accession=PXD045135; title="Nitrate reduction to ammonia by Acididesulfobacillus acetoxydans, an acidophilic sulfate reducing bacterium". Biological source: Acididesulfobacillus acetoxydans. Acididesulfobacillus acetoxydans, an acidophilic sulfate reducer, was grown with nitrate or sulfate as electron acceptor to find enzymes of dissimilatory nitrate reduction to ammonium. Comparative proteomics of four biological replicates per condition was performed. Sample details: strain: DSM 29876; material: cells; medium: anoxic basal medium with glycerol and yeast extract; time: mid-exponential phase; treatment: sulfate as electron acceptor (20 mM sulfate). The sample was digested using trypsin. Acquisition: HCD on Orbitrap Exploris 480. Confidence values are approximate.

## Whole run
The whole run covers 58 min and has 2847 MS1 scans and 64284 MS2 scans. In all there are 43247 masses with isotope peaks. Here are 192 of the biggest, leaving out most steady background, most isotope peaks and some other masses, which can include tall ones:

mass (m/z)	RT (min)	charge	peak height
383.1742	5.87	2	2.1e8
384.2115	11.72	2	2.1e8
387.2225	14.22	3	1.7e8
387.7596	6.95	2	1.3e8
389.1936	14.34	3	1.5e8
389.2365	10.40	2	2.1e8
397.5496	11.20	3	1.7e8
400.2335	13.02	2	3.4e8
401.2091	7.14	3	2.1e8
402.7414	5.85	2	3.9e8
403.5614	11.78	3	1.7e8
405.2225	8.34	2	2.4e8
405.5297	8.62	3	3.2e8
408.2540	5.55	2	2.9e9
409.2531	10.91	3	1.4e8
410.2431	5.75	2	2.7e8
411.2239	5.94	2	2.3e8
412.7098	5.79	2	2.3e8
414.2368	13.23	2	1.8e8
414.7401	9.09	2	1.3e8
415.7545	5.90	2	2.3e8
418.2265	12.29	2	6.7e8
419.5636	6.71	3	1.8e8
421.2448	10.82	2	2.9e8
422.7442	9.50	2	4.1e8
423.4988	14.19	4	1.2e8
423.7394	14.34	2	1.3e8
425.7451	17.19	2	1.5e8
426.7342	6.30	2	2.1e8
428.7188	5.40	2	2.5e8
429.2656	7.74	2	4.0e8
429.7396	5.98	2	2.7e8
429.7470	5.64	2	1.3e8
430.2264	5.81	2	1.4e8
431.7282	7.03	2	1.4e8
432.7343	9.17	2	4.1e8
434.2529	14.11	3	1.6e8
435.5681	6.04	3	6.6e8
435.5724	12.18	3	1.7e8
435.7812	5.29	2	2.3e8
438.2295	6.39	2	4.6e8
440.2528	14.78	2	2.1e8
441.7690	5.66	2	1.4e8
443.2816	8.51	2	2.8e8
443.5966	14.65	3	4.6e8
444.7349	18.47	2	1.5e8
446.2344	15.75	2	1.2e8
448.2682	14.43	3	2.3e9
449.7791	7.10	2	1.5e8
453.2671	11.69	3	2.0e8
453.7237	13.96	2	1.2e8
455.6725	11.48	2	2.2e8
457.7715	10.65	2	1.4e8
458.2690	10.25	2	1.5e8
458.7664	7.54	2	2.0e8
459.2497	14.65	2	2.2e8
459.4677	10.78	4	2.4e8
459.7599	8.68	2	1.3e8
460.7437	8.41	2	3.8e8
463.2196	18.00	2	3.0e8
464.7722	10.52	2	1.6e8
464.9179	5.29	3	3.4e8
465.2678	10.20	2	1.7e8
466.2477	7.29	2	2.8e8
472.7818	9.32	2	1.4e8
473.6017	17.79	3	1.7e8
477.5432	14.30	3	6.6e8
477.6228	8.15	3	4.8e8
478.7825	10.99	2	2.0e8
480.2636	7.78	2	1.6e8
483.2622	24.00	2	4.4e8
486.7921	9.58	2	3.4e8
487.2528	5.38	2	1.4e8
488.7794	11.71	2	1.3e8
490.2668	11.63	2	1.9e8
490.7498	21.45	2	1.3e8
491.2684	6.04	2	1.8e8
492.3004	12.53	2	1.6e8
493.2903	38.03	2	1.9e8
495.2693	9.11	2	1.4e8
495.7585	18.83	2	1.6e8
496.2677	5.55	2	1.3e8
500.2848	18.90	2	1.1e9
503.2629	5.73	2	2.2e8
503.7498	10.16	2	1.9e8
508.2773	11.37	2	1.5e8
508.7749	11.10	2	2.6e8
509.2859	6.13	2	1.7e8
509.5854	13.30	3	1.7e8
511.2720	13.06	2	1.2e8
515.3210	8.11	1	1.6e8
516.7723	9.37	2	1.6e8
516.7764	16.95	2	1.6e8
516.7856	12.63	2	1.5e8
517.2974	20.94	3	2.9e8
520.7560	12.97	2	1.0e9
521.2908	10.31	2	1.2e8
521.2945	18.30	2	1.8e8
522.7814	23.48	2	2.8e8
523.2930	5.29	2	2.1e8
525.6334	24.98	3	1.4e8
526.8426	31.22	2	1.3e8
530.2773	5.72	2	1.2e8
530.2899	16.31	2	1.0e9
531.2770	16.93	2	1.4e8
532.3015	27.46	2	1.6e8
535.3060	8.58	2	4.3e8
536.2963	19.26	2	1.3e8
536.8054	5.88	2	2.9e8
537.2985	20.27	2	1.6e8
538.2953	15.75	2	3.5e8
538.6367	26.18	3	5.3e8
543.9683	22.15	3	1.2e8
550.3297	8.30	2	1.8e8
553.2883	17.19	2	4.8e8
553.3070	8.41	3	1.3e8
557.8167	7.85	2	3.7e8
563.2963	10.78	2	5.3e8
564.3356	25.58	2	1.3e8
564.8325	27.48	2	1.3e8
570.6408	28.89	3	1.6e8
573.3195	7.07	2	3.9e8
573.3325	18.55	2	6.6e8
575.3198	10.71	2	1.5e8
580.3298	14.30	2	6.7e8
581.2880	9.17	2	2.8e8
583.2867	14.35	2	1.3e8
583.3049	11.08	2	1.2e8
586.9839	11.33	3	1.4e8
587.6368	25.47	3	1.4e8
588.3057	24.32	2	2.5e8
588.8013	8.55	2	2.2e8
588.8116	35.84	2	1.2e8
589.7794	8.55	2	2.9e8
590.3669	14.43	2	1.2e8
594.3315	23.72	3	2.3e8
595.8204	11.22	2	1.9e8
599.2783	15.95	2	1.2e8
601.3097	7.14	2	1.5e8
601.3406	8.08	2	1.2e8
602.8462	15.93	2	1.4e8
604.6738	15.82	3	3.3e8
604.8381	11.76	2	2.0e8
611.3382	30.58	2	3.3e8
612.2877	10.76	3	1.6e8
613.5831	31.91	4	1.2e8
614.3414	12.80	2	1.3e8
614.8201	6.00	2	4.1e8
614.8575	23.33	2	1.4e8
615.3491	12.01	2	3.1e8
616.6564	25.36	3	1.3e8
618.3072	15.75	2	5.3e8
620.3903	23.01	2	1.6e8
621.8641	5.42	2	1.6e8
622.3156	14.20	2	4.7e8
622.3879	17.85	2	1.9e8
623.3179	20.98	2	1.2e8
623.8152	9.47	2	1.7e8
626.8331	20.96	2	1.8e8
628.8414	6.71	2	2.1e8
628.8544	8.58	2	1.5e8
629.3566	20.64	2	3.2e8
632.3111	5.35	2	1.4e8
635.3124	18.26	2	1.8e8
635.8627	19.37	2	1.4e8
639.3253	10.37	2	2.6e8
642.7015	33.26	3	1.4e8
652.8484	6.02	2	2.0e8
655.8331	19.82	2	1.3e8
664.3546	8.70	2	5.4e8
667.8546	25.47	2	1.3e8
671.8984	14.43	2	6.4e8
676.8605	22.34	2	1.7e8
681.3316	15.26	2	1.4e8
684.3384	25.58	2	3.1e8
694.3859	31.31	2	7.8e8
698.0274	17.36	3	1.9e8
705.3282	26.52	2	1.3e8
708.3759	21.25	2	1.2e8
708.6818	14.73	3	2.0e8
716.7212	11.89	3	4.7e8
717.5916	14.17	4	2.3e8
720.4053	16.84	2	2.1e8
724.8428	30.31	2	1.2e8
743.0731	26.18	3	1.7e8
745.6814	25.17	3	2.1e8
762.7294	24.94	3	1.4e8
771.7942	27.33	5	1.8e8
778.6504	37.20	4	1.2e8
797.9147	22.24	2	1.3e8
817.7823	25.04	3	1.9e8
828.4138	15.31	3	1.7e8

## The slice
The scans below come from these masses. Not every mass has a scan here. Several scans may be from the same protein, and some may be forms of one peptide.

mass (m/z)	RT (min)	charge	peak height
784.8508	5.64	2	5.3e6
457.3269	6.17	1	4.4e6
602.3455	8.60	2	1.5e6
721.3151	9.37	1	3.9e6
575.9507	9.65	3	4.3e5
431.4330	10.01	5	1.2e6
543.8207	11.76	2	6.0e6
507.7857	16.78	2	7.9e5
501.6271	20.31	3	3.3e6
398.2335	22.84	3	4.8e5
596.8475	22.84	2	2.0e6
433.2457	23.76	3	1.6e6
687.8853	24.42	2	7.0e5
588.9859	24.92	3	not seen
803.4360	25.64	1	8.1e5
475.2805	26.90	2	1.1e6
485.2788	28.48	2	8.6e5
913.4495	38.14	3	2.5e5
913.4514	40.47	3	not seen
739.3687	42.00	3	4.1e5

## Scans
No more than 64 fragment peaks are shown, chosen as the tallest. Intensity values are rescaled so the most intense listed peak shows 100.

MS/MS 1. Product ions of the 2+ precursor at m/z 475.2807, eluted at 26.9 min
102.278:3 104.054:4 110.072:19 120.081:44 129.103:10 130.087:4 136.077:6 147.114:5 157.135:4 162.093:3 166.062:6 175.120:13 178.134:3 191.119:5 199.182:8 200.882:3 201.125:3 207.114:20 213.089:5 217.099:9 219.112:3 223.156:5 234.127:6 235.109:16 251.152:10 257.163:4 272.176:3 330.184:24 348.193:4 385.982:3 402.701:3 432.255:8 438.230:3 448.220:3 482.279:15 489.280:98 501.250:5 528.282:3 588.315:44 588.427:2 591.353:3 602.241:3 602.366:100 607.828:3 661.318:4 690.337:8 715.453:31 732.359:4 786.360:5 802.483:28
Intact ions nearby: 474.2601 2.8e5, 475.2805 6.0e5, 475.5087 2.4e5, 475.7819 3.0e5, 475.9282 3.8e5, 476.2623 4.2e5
Ions assigned: y1 (175.120); y4 (432.255); y5 (489.280); y6 (602.366); y7 (715.453); y8 (802.483); b2 (235.109); b3 (348.193); y2-NH3 (257.163); b2-H2O (217.099); b3-H2O (330.184); a2 (207.114); int SI (201.125); immonium F (120.081)
Leading candidate: FSILGSAVR
Estimated confidence: secure
Runners-up: none

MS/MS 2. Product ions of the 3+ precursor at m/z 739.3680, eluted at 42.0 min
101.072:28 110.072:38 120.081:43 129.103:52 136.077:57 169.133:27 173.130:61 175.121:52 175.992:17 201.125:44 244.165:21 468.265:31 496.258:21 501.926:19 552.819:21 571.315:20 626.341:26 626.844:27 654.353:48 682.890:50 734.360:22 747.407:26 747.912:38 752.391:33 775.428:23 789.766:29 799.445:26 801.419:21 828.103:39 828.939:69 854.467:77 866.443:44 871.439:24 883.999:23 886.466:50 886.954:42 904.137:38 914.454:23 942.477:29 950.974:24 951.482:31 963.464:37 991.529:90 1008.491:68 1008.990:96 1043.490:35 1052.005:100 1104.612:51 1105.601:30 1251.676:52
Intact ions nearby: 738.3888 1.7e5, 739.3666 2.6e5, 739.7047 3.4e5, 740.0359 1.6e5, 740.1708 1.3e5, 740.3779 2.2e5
Ions assigned: y1 (175.121); y4 (468.265); y5 (654.353); y7 (854.467); y8 (991.529); y8^2 (496.258); y9 (1104.612); y10 (1251.676); y10^2 (626.341); y11^2 (682.890); y12^2 (747.407); y13^2 (828.939); y14^2 (886.466); y15^2 (950.974); y16^2 (1008.491); y17^2 (1052.005); b2 (201.125); y17-NH3^2 (1043.490); a2 (173.130); immonium H (110.072); immonium F (120.081); immonium Y (136.077); y10^2 13C (626.844); y12^2 13C (747.912); y15^2 13C (951.482); y16^2 13C (1008.990)
Leading candidate: LSDEDYELFLHSLWHGVR
Estimated confidence: secure
Runners-up: none

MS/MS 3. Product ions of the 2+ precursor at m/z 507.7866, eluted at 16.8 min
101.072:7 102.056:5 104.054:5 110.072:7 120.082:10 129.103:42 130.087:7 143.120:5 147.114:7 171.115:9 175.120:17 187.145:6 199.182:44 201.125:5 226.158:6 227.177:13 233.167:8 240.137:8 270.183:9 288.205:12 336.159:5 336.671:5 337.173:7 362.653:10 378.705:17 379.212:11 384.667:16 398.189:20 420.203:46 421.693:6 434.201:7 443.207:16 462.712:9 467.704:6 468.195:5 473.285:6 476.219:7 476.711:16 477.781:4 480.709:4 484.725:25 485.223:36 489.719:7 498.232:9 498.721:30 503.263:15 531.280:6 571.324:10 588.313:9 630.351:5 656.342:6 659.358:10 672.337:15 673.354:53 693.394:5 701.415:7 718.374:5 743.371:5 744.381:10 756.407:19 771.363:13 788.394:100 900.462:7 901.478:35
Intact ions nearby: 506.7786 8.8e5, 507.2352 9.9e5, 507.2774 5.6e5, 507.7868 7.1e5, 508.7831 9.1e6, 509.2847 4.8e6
Ions assigned: y1 (175.120); y4 (503.263); y7 (788.394); y8 (901.478); b2 (227.177); y6-NH3 (656.342); y7-NH3 (771.363); b7-H2O (693.394); a2 (199.182); immonium Q (101.072); immonium E (102.056)
Leading candidate: ILDGIQAER
Estimated confidence: secure
Runners-up: none

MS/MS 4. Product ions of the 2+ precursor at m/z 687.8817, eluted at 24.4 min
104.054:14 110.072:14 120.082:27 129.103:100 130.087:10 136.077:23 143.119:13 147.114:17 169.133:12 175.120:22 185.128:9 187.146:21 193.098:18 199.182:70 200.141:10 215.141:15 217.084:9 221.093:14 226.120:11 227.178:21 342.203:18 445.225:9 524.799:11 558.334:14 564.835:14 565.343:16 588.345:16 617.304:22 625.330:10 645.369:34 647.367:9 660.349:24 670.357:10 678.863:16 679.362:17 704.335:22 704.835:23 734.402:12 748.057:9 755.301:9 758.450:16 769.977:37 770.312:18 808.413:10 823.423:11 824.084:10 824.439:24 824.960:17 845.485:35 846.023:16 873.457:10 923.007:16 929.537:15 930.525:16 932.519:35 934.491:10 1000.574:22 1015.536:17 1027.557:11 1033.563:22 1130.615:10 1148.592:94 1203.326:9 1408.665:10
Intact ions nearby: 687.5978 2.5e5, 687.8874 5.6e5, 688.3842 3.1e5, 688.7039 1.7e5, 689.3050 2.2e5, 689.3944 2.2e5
Ions assigned: y1 (175.120); y5 (558.334); y6 (645.369); y7 (758.450); y8 (845.485); y9 (932.519); y10 (1033.563); y11 (1148.592); b2 (227.178); b3 (342.203); a2 (199.182); parent-NH3^2 (679.362)
Leading candidate: IIDTSSLSAQALR
Estimated confidence: probable
Runners-up: none

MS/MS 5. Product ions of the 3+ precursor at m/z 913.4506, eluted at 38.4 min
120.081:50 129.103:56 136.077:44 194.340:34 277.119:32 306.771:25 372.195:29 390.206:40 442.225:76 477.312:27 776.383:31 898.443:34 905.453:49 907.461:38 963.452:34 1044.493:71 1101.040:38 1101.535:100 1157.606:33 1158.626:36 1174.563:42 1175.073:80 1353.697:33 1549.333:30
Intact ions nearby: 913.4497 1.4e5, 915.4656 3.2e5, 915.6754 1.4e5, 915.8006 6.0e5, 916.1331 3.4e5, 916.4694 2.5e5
Ions assigned: y7^2 (442.225); y16^2 (905.453); y18^2 (1044.493); y19^2 (1101.040); y20^2 (1174.563); b2 (277.119); b3 (390.206); b3-H2O (372.195); b13-NH3^2 (776.383); immonium F (120.081); immonium Y (136.077); y19^2 13C (1101.535); y20^2 13C (1175.073)
Leading candidate: EFLFLYDIKMGNPNGDPDENRPR at M+1
Estimated confidence: probable
Runners-up: none

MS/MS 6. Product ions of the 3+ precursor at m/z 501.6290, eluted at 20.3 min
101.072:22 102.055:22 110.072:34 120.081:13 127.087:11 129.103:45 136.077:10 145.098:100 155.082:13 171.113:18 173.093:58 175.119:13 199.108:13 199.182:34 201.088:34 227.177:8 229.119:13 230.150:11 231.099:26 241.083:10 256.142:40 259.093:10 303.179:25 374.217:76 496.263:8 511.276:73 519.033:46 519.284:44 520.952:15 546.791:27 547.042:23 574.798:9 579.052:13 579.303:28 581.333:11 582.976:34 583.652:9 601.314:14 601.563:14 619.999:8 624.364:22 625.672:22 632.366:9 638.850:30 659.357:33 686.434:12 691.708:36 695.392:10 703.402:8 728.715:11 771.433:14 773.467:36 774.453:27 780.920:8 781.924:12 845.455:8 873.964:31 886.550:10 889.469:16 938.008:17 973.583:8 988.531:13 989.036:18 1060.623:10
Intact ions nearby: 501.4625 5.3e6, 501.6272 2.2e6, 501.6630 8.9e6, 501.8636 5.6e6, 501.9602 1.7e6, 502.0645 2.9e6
Compared with scan 4, the neutral mass is about 128.12 Da heavier. The peaks in common include scan 4's b2. Moved by the same mass: that scan's y7 to 886.550 (y8 here), y8 to 973.583 (y9 here), y9 to 1060.623 (y10 here).
Ions assigned: y6 (686.434); y7 (773.467); y8 (886.550); y9 (973.583); y10 (1060.623); y11^2 (581.333); y12^2 (638.850); y13^2 (695.392); b2 (227.177); y1-H2O (129.103); a2 (199.182); immonium Q (101.072)
Leading candidate: IIDTSSLSAQALRK
Estimated confidence: probable
Runners-up: none
Likely interfering peptide: TAEEPTKGELRDGKGYFLHAGAR, 5+, precursor 501.46. Ions: b2 (173.093); y1 (175.119); y3 (303.179); y4 (374.217); y5 (511.276); y6 (624.364); y7 (771.433)

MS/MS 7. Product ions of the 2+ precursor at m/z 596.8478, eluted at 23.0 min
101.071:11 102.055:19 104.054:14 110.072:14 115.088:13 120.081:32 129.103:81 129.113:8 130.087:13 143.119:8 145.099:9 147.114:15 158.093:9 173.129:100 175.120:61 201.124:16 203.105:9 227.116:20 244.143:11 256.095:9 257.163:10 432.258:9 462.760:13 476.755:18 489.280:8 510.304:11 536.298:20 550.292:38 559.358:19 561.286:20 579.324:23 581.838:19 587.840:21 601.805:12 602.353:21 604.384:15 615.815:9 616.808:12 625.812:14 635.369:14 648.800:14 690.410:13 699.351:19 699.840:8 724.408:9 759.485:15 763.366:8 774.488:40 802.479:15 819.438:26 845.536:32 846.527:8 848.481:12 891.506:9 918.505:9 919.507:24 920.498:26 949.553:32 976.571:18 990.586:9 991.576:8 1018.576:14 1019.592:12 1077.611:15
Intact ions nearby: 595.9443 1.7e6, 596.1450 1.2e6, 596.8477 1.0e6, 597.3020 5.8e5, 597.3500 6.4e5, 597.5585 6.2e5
Against scan 1, this peptide measures about 243.13 Da heavier. The peaks in common include scan 1's y1, y4, y5, y6 and y8.
Ions assigned: y1 (175.120); y4 (432.258); y5 (489.280); y6 (602.353); y8 (802.479); y9 (949.553); b2 (244.143); b9 (919.507); b10 (1018.576); y1-NH3 (158.093); y2-NH3 (257.163); b2-NH3 (227.116); a9 (891.506); parent-H2O^2 (587.840); immonium F (120.081); immonium R (129.113)
Leading candidate: SRFSILGSAVR
Estimated confidence: secure
Runners-up: none

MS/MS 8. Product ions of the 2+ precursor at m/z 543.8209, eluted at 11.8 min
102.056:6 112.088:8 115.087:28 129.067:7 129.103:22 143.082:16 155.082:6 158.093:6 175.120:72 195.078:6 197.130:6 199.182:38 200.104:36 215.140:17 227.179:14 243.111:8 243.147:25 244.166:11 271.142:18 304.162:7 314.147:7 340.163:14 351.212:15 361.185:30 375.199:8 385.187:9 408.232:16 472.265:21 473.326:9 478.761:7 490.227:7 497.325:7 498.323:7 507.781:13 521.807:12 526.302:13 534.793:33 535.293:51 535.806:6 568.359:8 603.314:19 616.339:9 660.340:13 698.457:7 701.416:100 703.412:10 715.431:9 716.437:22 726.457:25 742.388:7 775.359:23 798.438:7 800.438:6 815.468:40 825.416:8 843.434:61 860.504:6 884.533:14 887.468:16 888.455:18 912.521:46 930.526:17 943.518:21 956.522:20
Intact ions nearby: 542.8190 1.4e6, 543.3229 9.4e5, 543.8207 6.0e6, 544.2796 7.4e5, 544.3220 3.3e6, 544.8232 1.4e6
Ions assigned: y1 (175.120); y2 (304.162); y3 (361.185); y4 (490.227); y5 (603.314); b2 (227.179); b6 (726.457); b8 (912.521); y1-NH3 (158.093); y6-NH3 (742.388); y7-NH3 (843.434); y8-NH3 (956.522); y8-NH3^2 (478.761); a2 (199.182); a6 (698.457); immonium E (102.056); immonium R-NH3 (112.088)
Leading candidate: LLTRIEGER
Estimated confidence: secure
Runners-up: none

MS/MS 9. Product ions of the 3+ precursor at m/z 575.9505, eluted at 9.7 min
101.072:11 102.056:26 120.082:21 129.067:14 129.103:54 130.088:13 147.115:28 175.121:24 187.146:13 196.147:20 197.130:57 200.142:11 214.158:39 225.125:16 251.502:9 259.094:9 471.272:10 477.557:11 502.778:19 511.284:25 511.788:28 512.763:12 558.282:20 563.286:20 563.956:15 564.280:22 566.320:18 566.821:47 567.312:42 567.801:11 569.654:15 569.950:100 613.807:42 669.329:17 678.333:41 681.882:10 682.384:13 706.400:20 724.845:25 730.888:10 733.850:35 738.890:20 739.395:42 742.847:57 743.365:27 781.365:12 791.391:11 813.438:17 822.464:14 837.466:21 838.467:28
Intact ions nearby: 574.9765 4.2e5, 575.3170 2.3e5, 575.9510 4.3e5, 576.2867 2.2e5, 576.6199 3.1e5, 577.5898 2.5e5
Ions assigned: nothing assigned
Leading candidate: unassigned

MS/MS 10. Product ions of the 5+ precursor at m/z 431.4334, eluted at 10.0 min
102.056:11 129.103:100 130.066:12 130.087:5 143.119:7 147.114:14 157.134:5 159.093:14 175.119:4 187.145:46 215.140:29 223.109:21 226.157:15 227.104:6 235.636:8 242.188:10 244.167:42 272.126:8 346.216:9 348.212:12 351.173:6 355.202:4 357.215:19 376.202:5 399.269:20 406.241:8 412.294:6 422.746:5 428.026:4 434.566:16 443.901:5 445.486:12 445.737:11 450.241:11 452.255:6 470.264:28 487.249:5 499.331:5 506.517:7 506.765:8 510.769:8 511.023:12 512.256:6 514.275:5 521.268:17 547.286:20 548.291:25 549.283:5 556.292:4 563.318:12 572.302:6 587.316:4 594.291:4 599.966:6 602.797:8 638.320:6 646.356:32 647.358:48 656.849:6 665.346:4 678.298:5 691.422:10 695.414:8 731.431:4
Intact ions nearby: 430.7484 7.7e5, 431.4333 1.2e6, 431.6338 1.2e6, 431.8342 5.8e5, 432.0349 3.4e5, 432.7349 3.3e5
Ions assigned: y1 (147.114); y2 (244.167); y4 (470.264); y4^2 (235.636); y6 (695.414); y6^2 (348.212); y9^2 (556.292); b2 (242.188); b3 (357.215); b10^2 (572.302); b11^2 (665.346); b11^3 (443.901); y1-H2O (129.103); y1-NH3 (130.087); y2-H2O (226.157); y3-H2O (355.202); y4-H2O (452.255); y9-H2O^2 (547.286); parent-NH3^5 (428.026); immonium E (102.056); immonium W (159.093)
Leading candidate: LKDEKGKDQTWEPKPEPK
Estimated confidence: secure
Runners-up: none

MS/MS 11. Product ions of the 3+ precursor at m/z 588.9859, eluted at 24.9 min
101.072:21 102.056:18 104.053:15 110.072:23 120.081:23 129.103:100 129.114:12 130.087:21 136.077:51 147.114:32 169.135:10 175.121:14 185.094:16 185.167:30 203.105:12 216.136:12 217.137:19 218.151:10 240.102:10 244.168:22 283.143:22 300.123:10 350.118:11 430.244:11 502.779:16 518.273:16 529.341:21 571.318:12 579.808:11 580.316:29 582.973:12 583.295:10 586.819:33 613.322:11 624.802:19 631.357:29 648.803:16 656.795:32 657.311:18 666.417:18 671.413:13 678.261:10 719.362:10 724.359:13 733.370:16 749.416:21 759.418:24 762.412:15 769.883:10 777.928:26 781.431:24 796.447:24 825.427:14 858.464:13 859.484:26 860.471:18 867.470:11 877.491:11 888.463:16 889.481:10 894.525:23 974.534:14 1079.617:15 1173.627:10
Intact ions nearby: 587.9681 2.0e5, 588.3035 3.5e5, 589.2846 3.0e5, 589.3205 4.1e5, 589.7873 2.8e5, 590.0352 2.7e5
Ions assigned: y1 (147.114); y5 (529.341); y7 (749.416); y8 (877.491); b4 (518.273); b5 (631.357); b6 (759.418); b7 (888.463); y1-H2O (129.103); y1-NH3 (130.087); y8-H2O (859.484); y8-NH3 (860.471); y8-H2O^2 (430.244); parent-H2O^3 (582.973); parent-NH3^3 (583.295); immonium Q (101.072); immonium E (102.056); immonium F (120.081); immonium R (129.114); immonium Y (136.077)
Leading candidate: VRDFLQEQGYPVSVK
Estimated confidence: secure
Runners-up: none

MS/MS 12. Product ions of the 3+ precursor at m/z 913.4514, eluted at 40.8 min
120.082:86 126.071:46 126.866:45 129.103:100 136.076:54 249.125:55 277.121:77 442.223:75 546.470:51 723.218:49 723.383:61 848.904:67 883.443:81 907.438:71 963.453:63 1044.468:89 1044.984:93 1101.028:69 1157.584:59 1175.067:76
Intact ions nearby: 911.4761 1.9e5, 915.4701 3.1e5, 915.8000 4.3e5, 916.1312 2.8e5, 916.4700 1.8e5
Ions assigned: y7 (883.443); y7^2 (442.223); y15^2 (848.904); y18^2 (1044.468); y19^2 (1101.028); b2 (277.121); a2 (249.125); parent-NH3^3 (907.438); immonium F (120.082); immonium Y (136.076)
Leading candidate: EFLFLYDIKMGNPNGDPDENRPR at M+1
Estimated confidence: outside chance
Runners-up: EFLFLYDIKMGNPN(deam)GDPDENRPR - outside chance
The extra dalton could be deamidation or an isotope peak.

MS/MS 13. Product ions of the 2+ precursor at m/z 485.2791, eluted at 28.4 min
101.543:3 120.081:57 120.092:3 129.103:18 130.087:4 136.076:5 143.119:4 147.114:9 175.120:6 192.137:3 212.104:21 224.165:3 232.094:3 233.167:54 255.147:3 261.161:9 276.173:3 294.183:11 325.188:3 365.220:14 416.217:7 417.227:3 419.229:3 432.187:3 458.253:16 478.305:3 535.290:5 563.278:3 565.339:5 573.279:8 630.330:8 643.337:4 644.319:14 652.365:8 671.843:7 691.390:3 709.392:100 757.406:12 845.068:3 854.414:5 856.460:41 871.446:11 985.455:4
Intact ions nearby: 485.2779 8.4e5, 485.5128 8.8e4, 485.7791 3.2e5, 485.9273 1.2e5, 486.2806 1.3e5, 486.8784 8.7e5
Ions assigned: y1 (147.114); y2 (294.183); y3 (365.220); y4 (478.305); y5 (565.339); y6 (652.365); y7 (709.392); y8 (856.460); b2 (261.161); y1-H2O (129.103); y1-NH3 (130.087); y2-H2O (276.173); a2 (233.167); int GSS (232.094); int SLAF (419.229); immonium F (120.081)
Leading candidate: LFGSSLAFK
Estimated confidence: secure
Runners-up: none

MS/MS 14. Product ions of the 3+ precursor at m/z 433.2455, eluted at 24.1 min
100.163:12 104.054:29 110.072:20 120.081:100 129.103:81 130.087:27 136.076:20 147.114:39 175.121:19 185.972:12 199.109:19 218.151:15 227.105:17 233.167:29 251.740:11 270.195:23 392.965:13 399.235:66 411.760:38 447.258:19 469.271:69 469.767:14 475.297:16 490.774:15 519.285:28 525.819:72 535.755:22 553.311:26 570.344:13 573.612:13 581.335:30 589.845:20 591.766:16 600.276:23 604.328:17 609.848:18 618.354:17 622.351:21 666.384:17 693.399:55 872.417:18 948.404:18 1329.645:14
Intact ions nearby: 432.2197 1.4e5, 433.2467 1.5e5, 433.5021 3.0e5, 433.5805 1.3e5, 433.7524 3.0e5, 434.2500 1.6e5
Compared with scan 13, this peptide measures about 328.17 Da heavier. Shared peaks include scan 13's y1. Shifted by that mass: scan 13's y2 to 622.351 (y5 here), y3 to 693.399 (y6 here).
Ions assigned: y1 (147.114); y4 (475.297); y5 (622.351); y6 (693.399); y8^2 (447.258); y9^2 (490.774); y10^2 (519.285); y1-H2O (129.103); y1-NH3 (130.087); a2 (233.167); immonium F (120.081)
Leading candidate: LFGSSLAFKAEK
Estimated confidence: secure
Runners-up: none

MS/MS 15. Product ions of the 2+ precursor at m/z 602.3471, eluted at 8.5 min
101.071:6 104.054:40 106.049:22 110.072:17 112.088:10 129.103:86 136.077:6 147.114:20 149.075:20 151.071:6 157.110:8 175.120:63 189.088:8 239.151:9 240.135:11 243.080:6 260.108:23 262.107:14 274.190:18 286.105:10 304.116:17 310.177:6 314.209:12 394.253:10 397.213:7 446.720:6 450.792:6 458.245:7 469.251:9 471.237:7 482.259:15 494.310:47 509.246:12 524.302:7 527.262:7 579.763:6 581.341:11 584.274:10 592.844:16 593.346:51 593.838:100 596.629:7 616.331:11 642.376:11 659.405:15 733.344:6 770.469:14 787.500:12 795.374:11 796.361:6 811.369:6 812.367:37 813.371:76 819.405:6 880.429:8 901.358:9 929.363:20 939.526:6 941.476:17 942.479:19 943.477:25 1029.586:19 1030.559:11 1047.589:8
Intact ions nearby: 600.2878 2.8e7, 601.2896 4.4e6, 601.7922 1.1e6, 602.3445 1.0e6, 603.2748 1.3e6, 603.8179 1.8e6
Ions assigned: y1 (175.120); y6 (659.405); y7 (787.500); y7^2 (394.253); y8^2 (450.792); y9^2 (494.310); b3 (304.116); b6 (616.331); b10 (1029.586); y1-H2O (157.110); y4-NH3 (458.245); y6-NH3 (642.376); y7-NH3 (770.469); b3-H2O (286.105); a2 (189.088); parent-H2O^2 (593.346); parent-NH3^2 (593.838); immonium R-NH3 (112.088)
Leading candidate: SESIKALSGRR
Estimated confidence: secure
Runners-up: none

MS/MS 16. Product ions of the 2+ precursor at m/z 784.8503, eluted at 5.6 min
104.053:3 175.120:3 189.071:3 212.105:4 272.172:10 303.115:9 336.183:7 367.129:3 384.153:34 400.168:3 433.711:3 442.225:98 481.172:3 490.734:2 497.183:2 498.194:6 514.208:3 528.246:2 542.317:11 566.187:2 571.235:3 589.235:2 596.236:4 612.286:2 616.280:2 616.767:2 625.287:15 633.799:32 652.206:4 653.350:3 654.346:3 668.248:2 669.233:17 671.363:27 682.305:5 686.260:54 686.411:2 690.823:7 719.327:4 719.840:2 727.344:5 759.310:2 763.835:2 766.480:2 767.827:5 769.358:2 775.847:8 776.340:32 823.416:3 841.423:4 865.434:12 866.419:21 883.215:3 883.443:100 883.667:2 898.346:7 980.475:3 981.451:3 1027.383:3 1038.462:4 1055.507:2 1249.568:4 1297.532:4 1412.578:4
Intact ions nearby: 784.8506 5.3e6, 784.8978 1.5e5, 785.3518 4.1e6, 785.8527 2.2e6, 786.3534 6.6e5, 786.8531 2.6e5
Ions assigned: y1 (175.120); y2 (272.172); y4 (542.317); y5 (671.363); y7 (883.443); y7^2 (442.225); y9 (1055.507); y9^2 (528.246); y11^2 (633.799); y12^2 (690.823); y13^2 (719.327); b2 (189.071); b3 (303.115); b4 (400.168); b5 (514.208); b6 (571.235); b7 (686.260); b9 (898.346); b10 (1027.383); b12 (1297.532); y5-H2O (653.350); y6-NH3 (769.358); y7-H2O (865.434); y7-NH3 (866.419); y7-NH3^2 (433.711); y8-NH3 (981.451); y8-H2O^2 (490.734); y9-NH3 (1038.462); y11-NH3 (1249.568); y11-NH3^2 (625.287); y12-NH3^2 (682.305); b5-NH3 (497.183); b7-H2O (668.248); b7-NH3 (669.233); parent-H2O^2 (775.847); parent-NH3^2 (776.340); int NP (212.105); int PNGD (384.153); int PNGDPD (596.236); immonium M (104.053)
Leading candidate: MGNPNGDPDENRPR
Estimated confidence: secure
Runners-up: none

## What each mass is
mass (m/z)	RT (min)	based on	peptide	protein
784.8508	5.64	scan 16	MGNPNGDPDENRPR	CRISPR-associated protein Csh2 (A0A8S0XCT7)
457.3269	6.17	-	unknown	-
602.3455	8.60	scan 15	SESIKALSGRR	CRISPR-associated protein Csh2 (A0A8S0XCT7)
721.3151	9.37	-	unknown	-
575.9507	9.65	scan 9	unknown	-
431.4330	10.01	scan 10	LKDEKGKDQTWEPKPEPK	CRISPR-associated protein Csh2 (A0A8S0XCT7)
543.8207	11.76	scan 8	LLTRIEGER	CRISPR-associated protein Csh2 (A0A8S0XCT7)
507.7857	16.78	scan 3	ILDGIQAER	RNase adapter protein RapZ [rapZ] (A0A8S0X315)
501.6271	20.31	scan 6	IIDTSSLSAQALRK	RNase adapter protein RapZ [rapZ] (A0A8S0X315)
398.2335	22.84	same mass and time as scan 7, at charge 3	SRFSILGSAVR	DsrC-like domain protein (A0A8S0WAB5)
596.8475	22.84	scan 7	SRFSILGSAVR	DsrC-like domain protein (A0A8S0WAB5)
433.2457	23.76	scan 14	LFGSSLAFKAEK	CRISPR-associated protein Csh2 (A0A8S0XCT7)
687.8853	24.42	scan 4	IIDTSSLSAQALR	RNase adapter protein RapZ [rapZ] (A0A8S0X315)
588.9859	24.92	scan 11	VRDFLQEQGYPVSVK	RNase adapter protein RapZ [rapZ] (A0A8S0X315)
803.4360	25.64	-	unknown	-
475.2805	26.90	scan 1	FSILGSAVR	DsrC-like domain protein (A0A8S0WAB5)
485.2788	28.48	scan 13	LFGSSLAFK	CRISPR-associated protein Csh2 (A0A8S0XCT7)
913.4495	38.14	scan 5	EFLFLYDIKMGNPNGDPDENRPR at M+1	CRISPR-associated protein Csh2 (A0A8S0XCT7)
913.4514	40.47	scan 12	EFLFLYDIKMGNPNGDPDENRPR at M+1 (only a guess)	CRISPR-associated protein Csh2 (A0A8S0XCT7), if the peptide is right
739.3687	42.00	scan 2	LSDEDYELFLHSLWHGVR	CRISPR-associated protein Csh2 (A0A8S0XCT7)

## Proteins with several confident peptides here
- Scans 1 and 7: 2 peptides of DsrC-like domain protein (DEACI_4132, A0A8S0WAB5). These scans cover residues 2-12 of its 115 residues.
- Scans 2, 5, 8, 10, 13, 14, 15 and 16: 8 peptides of CRISPR-associated protein Csh2 (DEACI_0126, A0A8S0XCT7). These scans cover residues 2-35, 110-139, 205-222 and 284-292 of its 328 residues. Scan 12 may belong here too.
- Scans 3, 4, 6 and 11: 4 peptides of RNase adapter protein RapZ [rapZ] (DEACI_0317, A0A8S0X315). These scans cover residues 122-130, 143-156 and 272-286 of its 296 residues.